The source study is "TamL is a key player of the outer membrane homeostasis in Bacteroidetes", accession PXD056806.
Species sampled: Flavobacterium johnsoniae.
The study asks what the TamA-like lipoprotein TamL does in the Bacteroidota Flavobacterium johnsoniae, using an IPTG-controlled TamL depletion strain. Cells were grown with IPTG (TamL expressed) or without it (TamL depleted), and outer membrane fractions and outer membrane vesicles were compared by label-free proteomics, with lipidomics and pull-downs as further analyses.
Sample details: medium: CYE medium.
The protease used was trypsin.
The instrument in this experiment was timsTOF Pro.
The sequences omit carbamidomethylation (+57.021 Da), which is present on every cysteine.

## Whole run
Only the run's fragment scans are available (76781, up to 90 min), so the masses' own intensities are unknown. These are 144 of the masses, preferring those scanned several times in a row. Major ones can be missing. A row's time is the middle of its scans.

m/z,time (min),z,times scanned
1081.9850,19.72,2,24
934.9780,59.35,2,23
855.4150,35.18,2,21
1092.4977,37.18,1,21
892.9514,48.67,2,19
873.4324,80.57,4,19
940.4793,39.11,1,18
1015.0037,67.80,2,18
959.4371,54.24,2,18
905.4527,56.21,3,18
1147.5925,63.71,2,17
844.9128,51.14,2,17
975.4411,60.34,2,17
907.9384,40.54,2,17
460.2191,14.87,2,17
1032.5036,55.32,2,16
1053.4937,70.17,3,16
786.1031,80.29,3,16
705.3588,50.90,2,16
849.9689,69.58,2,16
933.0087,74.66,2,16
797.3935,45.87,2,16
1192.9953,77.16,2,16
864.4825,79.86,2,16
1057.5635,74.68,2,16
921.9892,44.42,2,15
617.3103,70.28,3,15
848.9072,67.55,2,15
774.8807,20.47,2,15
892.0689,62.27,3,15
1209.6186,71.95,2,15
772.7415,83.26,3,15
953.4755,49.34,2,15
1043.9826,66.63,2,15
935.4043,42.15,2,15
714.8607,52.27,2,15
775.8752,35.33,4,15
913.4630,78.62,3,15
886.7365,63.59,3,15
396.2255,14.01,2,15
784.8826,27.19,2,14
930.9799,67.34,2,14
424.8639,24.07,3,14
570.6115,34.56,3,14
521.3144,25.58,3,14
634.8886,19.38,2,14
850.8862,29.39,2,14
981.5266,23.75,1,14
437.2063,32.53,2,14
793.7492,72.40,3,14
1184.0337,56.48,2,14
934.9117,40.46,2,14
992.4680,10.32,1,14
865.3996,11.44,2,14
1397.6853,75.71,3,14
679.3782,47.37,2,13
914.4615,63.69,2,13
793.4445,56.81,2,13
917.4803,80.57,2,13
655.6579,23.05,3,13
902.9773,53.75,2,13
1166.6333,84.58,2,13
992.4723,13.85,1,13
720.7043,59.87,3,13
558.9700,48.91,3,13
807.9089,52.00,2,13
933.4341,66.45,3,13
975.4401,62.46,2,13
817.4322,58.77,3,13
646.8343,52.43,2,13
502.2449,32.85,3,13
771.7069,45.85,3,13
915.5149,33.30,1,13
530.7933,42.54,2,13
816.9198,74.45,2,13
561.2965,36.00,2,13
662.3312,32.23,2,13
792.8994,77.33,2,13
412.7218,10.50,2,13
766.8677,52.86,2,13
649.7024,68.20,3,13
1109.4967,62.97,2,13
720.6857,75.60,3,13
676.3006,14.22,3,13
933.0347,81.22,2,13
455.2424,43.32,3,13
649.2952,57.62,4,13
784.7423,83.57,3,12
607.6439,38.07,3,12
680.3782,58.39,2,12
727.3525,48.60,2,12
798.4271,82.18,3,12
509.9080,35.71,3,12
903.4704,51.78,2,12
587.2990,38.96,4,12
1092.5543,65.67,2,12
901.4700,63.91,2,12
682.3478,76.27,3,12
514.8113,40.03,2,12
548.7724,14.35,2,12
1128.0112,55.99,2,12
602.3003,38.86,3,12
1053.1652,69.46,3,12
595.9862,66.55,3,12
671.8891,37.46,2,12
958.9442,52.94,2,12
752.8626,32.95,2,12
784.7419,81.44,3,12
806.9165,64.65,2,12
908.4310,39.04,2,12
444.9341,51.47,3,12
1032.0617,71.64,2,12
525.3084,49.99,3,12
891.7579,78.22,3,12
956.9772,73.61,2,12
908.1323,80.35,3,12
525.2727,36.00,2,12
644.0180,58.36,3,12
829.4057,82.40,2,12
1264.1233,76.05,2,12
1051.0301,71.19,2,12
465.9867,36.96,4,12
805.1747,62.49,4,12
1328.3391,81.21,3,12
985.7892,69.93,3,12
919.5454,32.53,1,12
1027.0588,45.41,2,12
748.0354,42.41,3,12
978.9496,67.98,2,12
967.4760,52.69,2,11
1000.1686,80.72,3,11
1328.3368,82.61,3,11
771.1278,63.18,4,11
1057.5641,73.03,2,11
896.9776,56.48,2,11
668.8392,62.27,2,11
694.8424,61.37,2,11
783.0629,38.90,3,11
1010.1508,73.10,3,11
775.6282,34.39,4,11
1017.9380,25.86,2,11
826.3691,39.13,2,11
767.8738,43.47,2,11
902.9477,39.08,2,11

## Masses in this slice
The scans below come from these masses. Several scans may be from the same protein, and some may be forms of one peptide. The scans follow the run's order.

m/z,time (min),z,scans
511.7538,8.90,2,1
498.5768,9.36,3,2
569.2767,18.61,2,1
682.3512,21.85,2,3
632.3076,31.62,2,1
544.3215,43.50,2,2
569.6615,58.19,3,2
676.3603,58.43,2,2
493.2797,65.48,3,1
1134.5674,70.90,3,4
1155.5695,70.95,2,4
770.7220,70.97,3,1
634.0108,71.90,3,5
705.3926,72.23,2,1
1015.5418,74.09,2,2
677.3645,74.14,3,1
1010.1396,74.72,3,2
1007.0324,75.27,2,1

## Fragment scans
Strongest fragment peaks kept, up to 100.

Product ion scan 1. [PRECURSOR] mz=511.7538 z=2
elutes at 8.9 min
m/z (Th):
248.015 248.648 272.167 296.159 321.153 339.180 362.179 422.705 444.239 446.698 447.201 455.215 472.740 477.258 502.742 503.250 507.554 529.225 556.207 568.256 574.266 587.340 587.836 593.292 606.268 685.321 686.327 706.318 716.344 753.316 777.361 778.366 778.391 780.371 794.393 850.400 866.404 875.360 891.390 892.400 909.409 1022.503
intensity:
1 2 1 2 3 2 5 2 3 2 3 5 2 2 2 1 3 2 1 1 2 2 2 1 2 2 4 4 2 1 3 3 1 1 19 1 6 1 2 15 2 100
Likeliest peptide: IDANDRYR
Confidence in the match: 0.99
Marked peaks:
precursor 1022.503
y6 794.393
y7-NH3 892.400
y5²⁺ 362.179
y7²⁺ 455.215
y5-NH3 706.318
y2-NH3 321.153
y6-NH3 777.361
y7-NH3²⁺ M+1 447.201
y7-NH3²⁺ 446.698
b6 685.321
y4-H2O²⁺ 296.159
y7-H2O 891.390
y3-NH3 477.258
b5 529.225
precursor-H2O²⁺ 502.742
y7 909.409
precursor-NH3²⁺ 503.250

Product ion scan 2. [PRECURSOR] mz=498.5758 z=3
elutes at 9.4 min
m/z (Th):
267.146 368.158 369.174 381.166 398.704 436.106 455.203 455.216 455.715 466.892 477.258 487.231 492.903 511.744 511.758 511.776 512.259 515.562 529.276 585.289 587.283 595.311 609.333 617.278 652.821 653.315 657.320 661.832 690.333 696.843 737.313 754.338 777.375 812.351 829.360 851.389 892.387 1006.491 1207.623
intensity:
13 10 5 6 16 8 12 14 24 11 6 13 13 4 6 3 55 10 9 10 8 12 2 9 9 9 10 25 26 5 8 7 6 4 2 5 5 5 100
Likeliest peptide: NGDGKIDANDRYR
Confidence in the match: 0.90
Marked peaks:
y10 1207.623
y12²⁺ 690.333
y11²⁺ 661.832
y7²⁺ 455.216
precursor-NH3³⁺ 492.903
y10-H2O²⁺ 595.311
y11-H2O²⁺ 652.821
y11-NH3²⁺ 653.315
b8-NH3 754.338
y8²⁺ 511.758
y6-NH3 777.375
y3-NH3 477.258
y7-NH3 892.387

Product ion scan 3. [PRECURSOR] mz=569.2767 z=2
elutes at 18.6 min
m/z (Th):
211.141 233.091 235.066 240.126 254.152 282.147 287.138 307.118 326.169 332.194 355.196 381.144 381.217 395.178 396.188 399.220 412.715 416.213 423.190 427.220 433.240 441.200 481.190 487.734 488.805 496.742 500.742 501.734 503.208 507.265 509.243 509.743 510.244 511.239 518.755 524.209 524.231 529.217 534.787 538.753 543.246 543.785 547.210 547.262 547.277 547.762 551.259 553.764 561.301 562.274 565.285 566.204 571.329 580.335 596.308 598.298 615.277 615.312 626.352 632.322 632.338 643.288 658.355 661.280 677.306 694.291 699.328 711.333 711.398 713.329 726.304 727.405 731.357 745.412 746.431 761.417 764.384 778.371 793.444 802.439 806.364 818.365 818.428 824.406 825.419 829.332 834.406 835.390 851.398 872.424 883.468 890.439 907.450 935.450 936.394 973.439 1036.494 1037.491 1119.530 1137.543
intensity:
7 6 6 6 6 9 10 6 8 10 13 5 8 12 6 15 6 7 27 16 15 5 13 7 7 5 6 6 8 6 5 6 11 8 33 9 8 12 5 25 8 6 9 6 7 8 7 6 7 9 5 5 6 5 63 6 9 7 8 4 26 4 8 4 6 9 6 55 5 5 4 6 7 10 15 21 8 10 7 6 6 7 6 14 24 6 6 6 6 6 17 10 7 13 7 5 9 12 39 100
Likeliest peptide: TET[-18.0106]IDYTGQK
Confidence in the match: 0.60
Other candidates: T[-18.0106]ETIDYTGQK, 0.20; TE[-18.0106]TIDYTGQK, 0.10
The site of the modification is ambiguous.
Marked peaks (best match):
precursor 1137.543
y5 596.308
y6 711.333
y9²⁺ 518.755
b4 427.220
y4 433.240
y7 824.406
y9 M+1 1037.491
y9-NH3²⁺ 510.244
int(TGQ) 287.138
y3 332.194
y8-NH3 890.439
y6-NH3 694.291
y9 1036.494
b5-H2O 524.231
int(ET[-18.0106]I) 326.169
y4-NH3 416.213
y8 907.450
y9-H2O²⁺ 509.743
y7²⁺ 412.715
b7 806.364
b9-H2O 973.439
int(ET[-18.0106]ID) 441.200

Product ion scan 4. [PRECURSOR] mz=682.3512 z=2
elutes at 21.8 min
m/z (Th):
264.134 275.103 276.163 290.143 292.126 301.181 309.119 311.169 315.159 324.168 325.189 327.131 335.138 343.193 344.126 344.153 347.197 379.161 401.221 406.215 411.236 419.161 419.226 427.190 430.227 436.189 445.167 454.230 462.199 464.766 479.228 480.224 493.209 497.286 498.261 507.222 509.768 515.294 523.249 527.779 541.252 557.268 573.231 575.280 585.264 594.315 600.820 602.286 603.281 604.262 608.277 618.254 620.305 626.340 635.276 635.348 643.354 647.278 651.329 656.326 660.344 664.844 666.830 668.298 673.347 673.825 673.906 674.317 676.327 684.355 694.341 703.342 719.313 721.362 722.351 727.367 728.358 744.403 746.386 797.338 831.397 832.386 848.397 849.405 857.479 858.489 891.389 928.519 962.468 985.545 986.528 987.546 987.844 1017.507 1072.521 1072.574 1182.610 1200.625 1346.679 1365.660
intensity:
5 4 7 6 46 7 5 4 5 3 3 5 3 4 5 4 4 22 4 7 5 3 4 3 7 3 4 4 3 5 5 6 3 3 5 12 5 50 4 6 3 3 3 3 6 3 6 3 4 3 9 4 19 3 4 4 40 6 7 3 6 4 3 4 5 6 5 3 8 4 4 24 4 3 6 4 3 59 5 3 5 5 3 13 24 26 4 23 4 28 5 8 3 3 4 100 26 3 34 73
Likeliest peptide: YQSGALTQPAATR
Confidence in the match: 0.99
Marked peaks:
y11 1072.574
y7 744.403
y5 515.294
b2 292.126
y6 643.354
y10 985.545
y8 M+1 858.489
y12-H2O 1182.610
b7-H2O 703.342
y8 857.479
y9 928.519
b3 379.161
b6 620.305
b8 849.405
b5 507.222
y2 276.163
y12²⁺ 600.820
y11-H2O²⁺ 527.779
precursor-NH3²⁺ 673.825
b8-NH3 832.386
a5 479.228
y5-NH3 498.261
y9²⁺ 464.766
b8-H2O 831.397
a2 264.134
precursor-H2O²⁺ 673.347
y7-NH3 727.367
b2-NH3 275.103
y4-NH3 401.221
b6-NH3 603.281
y3 347.197
b4-NH3 419.161
b4 436.189
y5-H2O 497.286
b7 721.362
b6-H2O 602.286
y12 1200.625
b10 1017.507

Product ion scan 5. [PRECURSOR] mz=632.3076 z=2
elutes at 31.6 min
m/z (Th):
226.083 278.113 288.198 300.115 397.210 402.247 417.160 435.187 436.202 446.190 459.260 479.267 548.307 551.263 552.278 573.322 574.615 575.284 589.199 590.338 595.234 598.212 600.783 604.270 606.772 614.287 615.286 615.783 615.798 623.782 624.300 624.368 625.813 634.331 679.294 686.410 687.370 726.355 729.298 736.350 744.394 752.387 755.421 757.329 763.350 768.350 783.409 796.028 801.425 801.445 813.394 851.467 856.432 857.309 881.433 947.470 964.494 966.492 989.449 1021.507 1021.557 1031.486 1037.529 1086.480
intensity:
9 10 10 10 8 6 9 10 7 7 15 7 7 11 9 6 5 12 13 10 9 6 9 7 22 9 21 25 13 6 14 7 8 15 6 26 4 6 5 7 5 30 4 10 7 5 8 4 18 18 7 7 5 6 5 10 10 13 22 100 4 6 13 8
Likeliest peptide: NQGYN[+0.9840]NIGNLR
Confidence in the match: 0.50
Other candidates: NQGYNN[+0.9840]IGNLR, 0.45
The site of the modification is ambiguous.
Marked peaks (best match):
y9 1021.507
y7 801.425
y4 459.260
y10²⁺ 575.284
y8 964.494
y2 288.198
y8-NH3 947.470
b2-NH3 226.083
y3 402.247
precursor-NH3²⁺ 623.782

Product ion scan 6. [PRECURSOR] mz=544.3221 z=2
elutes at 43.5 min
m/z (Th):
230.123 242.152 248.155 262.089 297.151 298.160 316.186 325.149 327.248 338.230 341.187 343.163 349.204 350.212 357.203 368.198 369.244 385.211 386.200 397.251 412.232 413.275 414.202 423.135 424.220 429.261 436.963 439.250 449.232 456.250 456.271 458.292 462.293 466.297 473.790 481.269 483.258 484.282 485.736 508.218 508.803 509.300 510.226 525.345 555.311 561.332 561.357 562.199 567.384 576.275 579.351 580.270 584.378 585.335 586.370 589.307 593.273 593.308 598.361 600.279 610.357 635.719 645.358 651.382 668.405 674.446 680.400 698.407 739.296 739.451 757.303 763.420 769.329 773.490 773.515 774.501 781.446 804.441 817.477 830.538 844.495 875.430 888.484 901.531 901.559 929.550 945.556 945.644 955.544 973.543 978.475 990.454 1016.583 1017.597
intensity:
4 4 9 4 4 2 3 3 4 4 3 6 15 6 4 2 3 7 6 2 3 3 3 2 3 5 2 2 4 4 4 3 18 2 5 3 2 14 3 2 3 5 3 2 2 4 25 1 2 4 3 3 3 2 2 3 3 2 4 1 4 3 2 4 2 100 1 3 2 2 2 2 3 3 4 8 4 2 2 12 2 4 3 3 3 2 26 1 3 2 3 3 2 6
Likeliest peptide: AAN[+0.9840]GVIVITTK
Confidence in the match: 0.99
Marked peaks:
y6 674.446
y9 945.556
y5 561.357
y4 462.293
y3 349.204
y8 830.538
int(N[+0.9840]GVI) 385.211
int(AN[+0.9840]GV) 343.163
y7 773.515
b5 414.202
int(ITT) 316.186
y10²⁺ 508.803
y10 1016.583

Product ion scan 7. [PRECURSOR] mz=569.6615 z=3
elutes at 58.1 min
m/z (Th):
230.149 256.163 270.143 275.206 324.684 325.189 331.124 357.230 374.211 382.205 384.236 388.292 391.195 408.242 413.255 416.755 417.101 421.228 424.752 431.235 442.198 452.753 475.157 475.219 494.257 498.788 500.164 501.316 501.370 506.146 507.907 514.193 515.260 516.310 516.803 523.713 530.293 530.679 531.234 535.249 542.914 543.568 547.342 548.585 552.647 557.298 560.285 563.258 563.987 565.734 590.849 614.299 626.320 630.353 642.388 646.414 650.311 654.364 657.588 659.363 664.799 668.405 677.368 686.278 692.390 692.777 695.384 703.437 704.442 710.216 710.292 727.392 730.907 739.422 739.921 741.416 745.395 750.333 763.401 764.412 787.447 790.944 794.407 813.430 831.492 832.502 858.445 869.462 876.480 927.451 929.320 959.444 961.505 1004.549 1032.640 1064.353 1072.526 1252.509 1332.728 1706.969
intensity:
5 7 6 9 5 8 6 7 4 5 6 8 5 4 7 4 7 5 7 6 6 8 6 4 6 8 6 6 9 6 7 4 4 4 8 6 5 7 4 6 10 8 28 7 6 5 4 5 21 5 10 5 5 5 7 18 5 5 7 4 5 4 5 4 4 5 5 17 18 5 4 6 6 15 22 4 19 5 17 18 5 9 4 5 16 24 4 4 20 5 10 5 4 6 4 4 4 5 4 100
Likeliest peptide: TKGLEFSLQSDIIKK
Confidence in the match: 0.99
Marked peaks:
precursor 1706.969
y13²⁺ M+1 739.921
precursor-NH3³⁺ 563.987
b8 876.480
b7-H2O 745.395
b7 763.401
y6 703.437
y7 831.492
y13²⁺ 739.422
y2 275.206
y4 501.370
y3 388.292
b9-NH3²⁺ 494.257
b9 1004.549
b3-NH3 270.143
y13-NH3²⁺ 730.907
int(QSD) 331.124
b2 230.149
b7²⁺ 382.205
y11²⁺ 654.364
y9²⁺ 516.310

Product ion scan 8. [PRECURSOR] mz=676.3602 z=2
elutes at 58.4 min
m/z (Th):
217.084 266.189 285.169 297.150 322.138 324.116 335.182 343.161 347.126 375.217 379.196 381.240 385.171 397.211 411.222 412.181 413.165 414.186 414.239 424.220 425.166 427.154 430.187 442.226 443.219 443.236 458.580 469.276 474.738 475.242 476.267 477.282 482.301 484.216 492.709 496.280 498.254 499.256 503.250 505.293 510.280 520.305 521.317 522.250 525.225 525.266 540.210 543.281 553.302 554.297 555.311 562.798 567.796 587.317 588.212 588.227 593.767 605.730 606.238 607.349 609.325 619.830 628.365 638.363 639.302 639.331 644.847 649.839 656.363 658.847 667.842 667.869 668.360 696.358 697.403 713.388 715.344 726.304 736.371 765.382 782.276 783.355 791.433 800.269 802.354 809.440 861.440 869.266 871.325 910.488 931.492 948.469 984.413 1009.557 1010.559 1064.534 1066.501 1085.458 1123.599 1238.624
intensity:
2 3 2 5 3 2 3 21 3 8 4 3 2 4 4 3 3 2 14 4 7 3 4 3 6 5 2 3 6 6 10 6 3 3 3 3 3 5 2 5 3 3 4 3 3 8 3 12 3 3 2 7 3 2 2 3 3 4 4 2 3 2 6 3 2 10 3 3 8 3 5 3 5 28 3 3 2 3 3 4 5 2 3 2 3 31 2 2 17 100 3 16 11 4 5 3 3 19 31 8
Likeliest peptide: LDNVTLGYTLDK
Confidence in the match: 0.99
Marked peaks:
y8 910.488
y7 809.440
y10 1123.599
y6 696.358
b3 343.161
b5 543.281
y5 639.331
y4 476.267
b5-H2O 525.266
y3 375.217
b6 656.363
y11 1238.624
a6 628.365
y9 M+1 1010.559
precursor-NH3²⁺ 667.842
y9 1009.557
b4-H2O 424.220
b4 442.226
b7 713.388
int(GYT) 322.138
y9-H2O²⁺ 496.280
y10-H2O²⁺ 553.302
y7-H2O 791.433

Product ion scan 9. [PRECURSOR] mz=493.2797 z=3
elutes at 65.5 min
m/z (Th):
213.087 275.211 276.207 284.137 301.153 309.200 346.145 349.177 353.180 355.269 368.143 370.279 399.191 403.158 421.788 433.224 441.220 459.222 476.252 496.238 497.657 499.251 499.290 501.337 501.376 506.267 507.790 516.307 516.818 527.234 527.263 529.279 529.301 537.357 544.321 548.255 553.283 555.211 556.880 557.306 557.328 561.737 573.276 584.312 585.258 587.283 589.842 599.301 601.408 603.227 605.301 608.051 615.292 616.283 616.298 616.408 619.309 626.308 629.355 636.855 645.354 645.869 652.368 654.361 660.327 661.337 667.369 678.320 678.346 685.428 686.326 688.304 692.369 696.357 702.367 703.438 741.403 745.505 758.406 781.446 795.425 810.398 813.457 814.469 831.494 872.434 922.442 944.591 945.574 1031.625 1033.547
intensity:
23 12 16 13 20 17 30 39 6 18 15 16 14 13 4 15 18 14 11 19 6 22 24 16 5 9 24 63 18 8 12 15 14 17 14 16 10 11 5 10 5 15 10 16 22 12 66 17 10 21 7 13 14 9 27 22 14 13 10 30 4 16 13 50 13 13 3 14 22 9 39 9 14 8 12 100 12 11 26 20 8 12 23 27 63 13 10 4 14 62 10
Relative to scan 7, the neutral mass is about 229.15 Da lighter. The peaks in common include scan 7's y2, y4, y6, y7, y9²⁺ and y11²⁺.
Likeliest peptide: GLEFSLQSDIIKK
Confidence in the match: 0.99
Marked peaks:
y6 703.438
y10²⁺ 589.842
y9²⁺ 516.307
y7 831.494
y9 1031.625
y11²⁺ 654.361
y7-NH3 814.469
y9-NH3²⁺ 507.790
y5 616.408
int(IIK) 355.269
y3-H2O 370.279
y2 275.211
int(FSLQ) 476.252
y6-H2O 685.428
y4 501.376
y11-H2O²⁺ 645.354
y8 944.591

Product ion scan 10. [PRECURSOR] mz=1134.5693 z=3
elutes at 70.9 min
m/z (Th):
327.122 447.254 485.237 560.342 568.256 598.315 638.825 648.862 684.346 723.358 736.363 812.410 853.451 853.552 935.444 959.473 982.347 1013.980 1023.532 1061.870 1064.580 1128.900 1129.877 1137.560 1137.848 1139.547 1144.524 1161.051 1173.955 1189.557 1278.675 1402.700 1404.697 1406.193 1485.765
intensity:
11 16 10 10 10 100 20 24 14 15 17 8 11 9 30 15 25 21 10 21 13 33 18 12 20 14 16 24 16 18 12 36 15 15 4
Likeliest peptide: TTGQPIPGVNVNVQGAPNGASTGFDGNYQLSNVK
Confidence in the match: 0.60
Marked peaks:
b6 598.315
y28²⁺ 1402.700
precursor-NH3³⁺ 1128.900
y23-NH3²⁺ 1161.051
y4 447.254
b11 1064.580
y10 1137.560
b5 485.237
y5 560.342

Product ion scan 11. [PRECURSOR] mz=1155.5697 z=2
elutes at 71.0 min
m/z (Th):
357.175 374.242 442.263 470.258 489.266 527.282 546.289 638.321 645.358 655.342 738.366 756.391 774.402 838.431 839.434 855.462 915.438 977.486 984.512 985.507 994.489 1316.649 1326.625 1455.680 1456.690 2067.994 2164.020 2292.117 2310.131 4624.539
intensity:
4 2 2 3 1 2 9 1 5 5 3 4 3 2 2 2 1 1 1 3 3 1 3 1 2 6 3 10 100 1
Likeliest peptide: IENLGQTVEGFQGYEVGDNIK
Confidence in the match: 0.99
Marked peaks:
precursor 2310.131
y5 546.289
y19 2067.994
y6 645.358
b6 655.342
b7 756.391
b3 357.175
b7-H2O 738.366
y7 774.402
b4 470.258
y9 994.489
y12 1326.625
b20 2164.020
b8 855.462
y3 374.242
a4 442.263
b5 527.282
b8-NH3 838.431
b6-NH3 638.321
y18²⁺ 977.486
b9 984.512
y4 489.266
y13 1455.680
b12 1316.649

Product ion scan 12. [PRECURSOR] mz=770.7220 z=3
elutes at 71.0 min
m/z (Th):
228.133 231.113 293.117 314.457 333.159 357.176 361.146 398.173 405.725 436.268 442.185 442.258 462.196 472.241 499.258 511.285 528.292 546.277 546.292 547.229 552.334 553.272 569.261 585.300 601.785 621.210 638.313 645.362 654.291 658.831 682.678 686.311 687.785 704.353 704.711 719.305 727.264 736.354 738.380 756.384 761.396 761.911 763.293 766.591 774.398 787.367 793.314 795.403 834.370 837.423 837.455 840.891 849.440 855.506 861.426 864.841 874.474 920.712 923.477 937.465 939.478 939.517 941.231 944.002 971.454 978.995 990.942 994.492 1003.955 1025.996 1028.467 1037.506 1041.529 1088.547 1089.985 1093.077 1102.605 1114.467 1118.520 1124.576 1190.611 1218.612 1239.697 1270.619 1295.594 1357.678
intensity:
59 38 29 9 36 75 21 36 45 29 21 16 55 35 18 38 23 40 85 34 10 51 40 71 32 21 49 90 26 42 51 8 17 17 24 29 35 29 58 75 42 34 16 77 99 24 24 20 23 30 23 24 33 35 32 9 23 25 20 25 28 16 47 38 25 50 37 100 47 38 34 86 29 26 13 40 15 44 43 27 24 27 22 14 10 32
Same neutral mass as scan 11, in a different charge state and at about the same time. Recurring here: that scan's b3, b7, y5, y6, y7 and y9.
Likeliest peptide: IENLGQTVEGFQGYEVGDNIK
Confidence in the match: 0.90
Marked peaks:
y9 994.492
y7 774.398
y6 645.362
y5 546.292
b3 357.176
b7 756.384
b7-H2O 738.380
y10-NH3²⁺ 553.272
b6-NH3 638.313
y19-NH3²⁺ 1025.996
int(GFQ) 333.159
y4-NH3 472.241
b10 1041.529
y8 937.465
b8-H2O 837.455

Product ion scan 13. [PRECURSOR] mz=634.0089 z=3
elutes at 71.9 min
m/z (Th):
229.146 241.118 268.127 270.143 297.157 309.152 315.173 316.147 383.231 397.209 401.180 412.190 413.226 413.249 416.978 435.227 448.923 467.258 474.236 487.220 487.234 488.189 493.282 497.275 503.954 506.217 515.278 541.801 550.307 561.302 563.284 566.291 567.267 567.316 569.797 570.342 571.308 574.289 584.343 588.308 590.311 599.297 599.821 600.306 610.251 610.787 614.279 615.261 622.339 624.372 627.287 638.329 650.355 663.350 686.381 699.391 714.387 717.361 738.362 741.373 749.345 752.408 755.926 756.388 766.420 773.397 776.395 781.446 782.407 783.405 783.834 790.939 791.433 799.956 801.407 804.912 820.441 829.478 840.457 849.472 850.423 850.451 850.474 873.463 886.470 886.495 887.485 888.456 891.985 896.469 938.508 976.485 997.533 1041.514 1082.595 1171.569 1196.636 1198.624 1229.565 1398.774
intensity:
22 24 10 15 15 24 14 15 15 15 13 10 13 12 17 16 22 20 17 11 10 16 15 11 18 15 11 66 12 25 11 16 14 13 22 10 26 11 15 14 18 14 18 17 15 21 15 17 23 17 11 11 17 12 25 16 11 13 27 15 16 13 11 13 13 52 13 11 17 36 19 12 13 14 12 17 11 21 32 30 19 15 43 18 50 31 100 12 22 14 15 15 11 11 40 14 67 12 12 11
Likeliest peptide: TTTSISLNPVLFDNHLK
Confidence in the match: 0.90
Marked peaks:
y10 1196.636
y9²⁺ 541.801
y6 773.397
y7 886.470
y9 1082.595
y15-H2O²⁺ 840.457
y15²⁺ 849.472
b7-H2O 686.381
y10-NH3²⁺ 590.311
y7-NH3²⁺ 435.227
y8²⁺ 493.282
b8-NH3 801.407
b10-NH3 997.533

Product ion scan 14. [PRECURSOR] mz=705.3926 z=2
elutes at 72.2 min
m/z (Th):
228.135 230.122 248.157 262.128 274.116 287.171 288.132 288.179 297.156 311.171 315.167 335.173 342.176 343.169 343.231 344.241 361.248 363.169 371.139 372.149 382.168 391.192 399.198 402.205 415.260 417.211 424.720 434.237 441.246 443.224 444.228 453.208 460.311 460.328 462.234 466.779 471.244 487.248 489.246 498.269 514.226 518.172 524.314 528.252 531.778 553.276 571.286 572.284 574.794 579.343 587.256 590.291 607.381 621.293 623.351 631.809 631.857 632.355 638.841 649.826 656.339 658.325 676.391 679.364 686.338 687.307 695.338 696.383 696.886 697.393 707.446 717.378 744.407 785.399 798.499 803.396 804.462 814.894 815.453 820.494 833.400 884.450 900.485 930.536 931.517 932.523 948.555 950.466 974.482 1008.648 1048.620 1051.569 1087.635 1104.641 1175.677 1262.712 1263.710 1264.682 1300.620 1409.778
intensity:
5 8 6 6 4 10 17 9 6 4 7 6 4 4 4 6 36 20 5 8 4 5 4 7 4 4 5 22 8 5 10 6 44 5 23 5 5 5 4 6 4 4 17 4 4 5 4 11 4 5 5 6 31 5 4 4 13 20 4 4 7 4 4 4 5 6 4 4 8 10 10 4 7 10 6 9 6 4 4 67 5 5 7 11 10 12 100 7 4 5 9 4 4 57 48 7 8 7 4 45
Likeliest peptide: FSAGVQNVFVLTK
Confidence in the match: 0.99
Marked peaks:
y8 948.555
y7 820.494
y10 1104.641
y11 1175.677
precursor 1409.778
y4 460.311
y3 361.248
y5 607.381
b5 462.234
a5 434.237
b4 363.169
y12²⁺ M+1 632.355
b3-H2O 288.132
y9²⁺ 524.314
y12²⁺ 631.857
b6-H2O 572.284
y8-H2O 930.536
b8-H2O 785.399
b5-H2O 444.228
y8-NH3 931.517
precursor-NH3²⁺ M+1 697.393
b8 803.396
y12 M+1 1263.710
int(VQNV) 441.246
precursor-NH3²⁺ 696.886
y12 1262.712
b9 950.466
int(SAGV) 315.167
y2 248.157
a4 335.173
b7-NH3 687.307
b6 590.291
int(VQ) 228.135
y11-H2O²⁺ 579.343
int(GVQN) 399.198
int(VQN) 342.176
y12-NH3²⁺ 623.351
precursor-H2O²⁺ 696.383
y3-H2O 343.231
int(QNVF) 489.246

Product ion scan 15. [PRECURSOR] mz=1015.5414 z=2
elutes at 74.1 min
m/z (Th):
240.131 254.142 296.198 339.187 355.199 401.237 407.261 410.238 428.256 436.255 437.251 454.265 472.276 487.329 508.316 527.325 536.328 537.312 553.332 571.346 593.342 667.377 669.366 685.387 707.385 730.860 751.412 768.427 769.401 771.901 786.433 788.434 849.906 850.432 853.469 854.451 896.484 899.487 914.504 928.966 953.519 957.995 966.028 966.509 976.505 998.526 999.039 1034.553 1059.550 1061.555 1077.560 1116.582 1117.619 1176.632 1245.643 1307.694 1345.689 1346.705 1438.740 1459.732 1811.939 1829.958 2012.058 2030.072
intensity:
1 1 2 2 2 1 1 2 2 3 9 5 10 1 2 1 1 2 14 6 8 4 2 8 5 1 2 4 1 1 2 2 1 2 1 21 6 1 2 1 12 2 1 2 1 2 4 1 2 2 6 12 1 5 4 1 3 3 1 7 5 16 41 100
Likeliest peptide: VTLGTVNTQYVFNGVVYR
Confidence in the match: 0.99
Marked peaks:
precursor 2030.072
y7 854.451
y16 1829.958
b6-H2O 553.332
y9 1116.582
y8 953.519
b5 472.276
y3 437.251
y5 593.342
b7 685.387
y12 1459.732
b6 571.346
b10 1077.560
b9-H2O 896.484
y16-H2O 1811.939
b5-H2O 454.265
b11 1176.632
y6 707.385
b8-H2O 768.427
b7-H2O 667.377
y11 1345.689
y15-NH3²⁺ 850.432
b9 914.504
b10-H2O 1059.550
b3-H2O 296.198
b8 786.433
b8-NH3 769.401

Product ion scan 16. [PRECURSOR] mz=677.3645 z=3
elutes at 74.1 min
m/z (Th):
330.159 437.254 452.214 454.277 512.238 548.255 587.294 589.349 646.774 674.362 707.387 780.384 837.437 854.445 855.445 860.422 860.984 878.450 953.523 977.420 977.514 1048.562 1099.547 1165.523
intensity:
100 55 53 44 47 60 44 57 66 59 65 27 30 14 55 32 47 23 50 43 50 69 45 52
Same neutral mass as scan 15, in a different charge state and at about the same time. Recurring here: that scan's y3, y6, y7 and y8.
Likeliest peptide: VTLGTVNTQYVFNGVVYR
Confidence in the match: 0.60
Marked peaks:
y6 707.387
y3 437.254
y8 953.523
y9-NH3 1099.547
y7-NH3 837.437
y7 854.445

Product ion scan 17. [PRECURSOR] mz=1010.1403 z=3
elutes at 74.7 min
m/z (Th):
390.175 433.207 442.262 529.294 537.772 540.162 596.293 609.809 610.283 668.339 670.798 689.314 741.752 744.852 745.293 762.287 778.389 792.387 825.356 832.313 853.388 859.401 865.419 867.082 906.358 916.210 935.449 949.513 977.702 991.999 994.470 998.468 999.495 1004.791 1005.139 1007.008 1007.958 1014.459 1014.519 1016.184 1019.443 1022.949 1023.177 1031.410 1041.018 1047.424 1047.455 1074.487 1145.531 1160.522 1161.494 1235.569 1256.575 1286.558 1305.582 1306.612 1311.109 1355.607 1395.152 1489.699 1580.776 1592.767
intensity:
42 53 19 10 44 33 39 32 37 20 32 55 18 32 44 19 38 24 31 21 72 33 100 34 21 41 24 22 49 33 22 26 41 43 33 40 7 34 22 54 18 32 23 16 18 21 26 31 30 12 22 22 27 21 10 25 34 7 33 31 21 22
Likeliest peptide: NQFQDEDAVIGSAISFDPTQSPYQAGSR
Confidence in the match: 0.90
Marked peaks:
y8 865.419
y8²⁺ 433.207
b6-NH3 745.293
b3 390.175
y11²⁺ 596.293
y7 778.389
y25-H2O²⁺ 1311.109
y12 1306.612
b9 1047.424
b12-H2O 1286.558
a9 1019.443
y20²⁺ 1041.018
b10 1160.522

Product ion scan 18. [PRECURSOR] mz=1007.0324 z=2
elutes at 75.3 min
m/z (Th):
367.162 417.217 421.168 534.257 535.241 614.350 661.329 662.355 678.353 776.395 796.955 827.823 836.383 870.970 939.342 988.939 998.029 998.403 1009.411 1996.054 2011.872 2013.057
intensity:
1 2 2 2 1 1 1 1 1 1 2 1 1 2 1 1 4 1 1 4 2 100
Likeliest peptide: DASFIKLDNVTLGYTLDK
Confidence in the match: 0.60
Marked peaks:
precursor 2013.057
precursor-H2O²⁺ 998.029
b5 534.257
y14²⁺ 796.955
b4 421.168
b6 662.355
y6-H2O 678.353

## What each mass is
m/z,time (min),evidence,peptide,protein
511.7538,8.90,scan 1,IDANDRYR,SusC-like TonB-dependent receptor (A5FK31)
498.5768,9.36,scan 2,NGDGKIDANDRYR,SusC-like TonB-dependent receptor (A5FK31)
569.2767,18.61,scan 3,TET[-18.0106]IDYTGQK (site uncertain),SusC-like TonB-dependent receptor (A5FK31)
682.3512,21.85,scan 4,YQSGALTQPAATR,SusC-like TonB-dependent receptor (A5FK31)
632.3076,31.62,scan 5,NQGYN[+0.9840]NIGNLR (site uncertain),SusC-like TonB-dependent receptor (A5FK31)
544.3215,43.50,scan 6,AAN[+0.9840]GVIVITTK,SusC-like TonB-dependent receptor (A5FK31)
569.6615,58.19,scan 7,TKGLEFSLQSDIIKK,SusC-like TonB-dependent receptor (A5FK31)
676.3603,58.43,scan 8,LDNVTLGYTLDK,SusC-like TonB-dependent receptor (A5FK31)
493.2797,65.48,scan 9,GLEFSLQSDIIKK,SusC-like TonB-dependent receptor (A5FK31)
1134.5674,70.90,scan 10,TTGQPIPGVNVNVQGAPNGASTGFDGNYQLSNVK (uncertain),"SusC-like TonB-dependent receptor (A5FK31), if the peptide is right"
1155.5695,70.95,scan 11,IENLGQTVEGFQGYEVGDNIK,SusC-like TonB-dependent receptor (A5FK31)
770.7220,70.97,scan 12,IENLGQTVEGFQGYEVGDNIK,SusC-like TonB-dependent receptor (A5FK31)
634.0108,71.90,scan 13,TTTSISLNPVLFDNHLK,SusC-like TonB-dependent receptor (A5FK31)
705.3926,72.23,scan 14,FSAGVQNVFVLTK,SusC-like TonB-dependent receptor (A5FK31)
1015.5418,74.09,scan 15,VTLGTVNTQYVFNGVVYR,SusC-like TonB-dependent receptor (A5FK31)
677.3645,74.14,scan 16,VTLGTVNTQYVFNGVVYR (uncertain),"SusC-like TonB-dependent receptor (A5FK31), if the peptide is right"
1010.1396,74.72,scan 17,NQFQDEDAVIGSAISFDPTQSPYQAGSR,SusC-like TonB-dependent receptor (A5FK31)
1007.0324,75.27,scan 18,DASFIKLDNVTLGYTLDK (uncertain),"SusC-like TonB-dependent receptor (A5FK31), if the peptide is right"

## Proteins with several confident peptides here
- Scans 1, 2, 3, 4, 5, 6, 7, 8, 9, 11, 12, 13, 14, 15 and 17: 14 peptides of SusC-like TonB-dependent receptor (Fjoh_1405, A5FK31). These scans cover residues 80-89, 226-236, 339-355, 367-394, 534-546, 644-661, 721-746, 764-784, 825-837, 929-940 and 950-962 of its 993 residues. Scans 10, 16 and 18 may belong here too.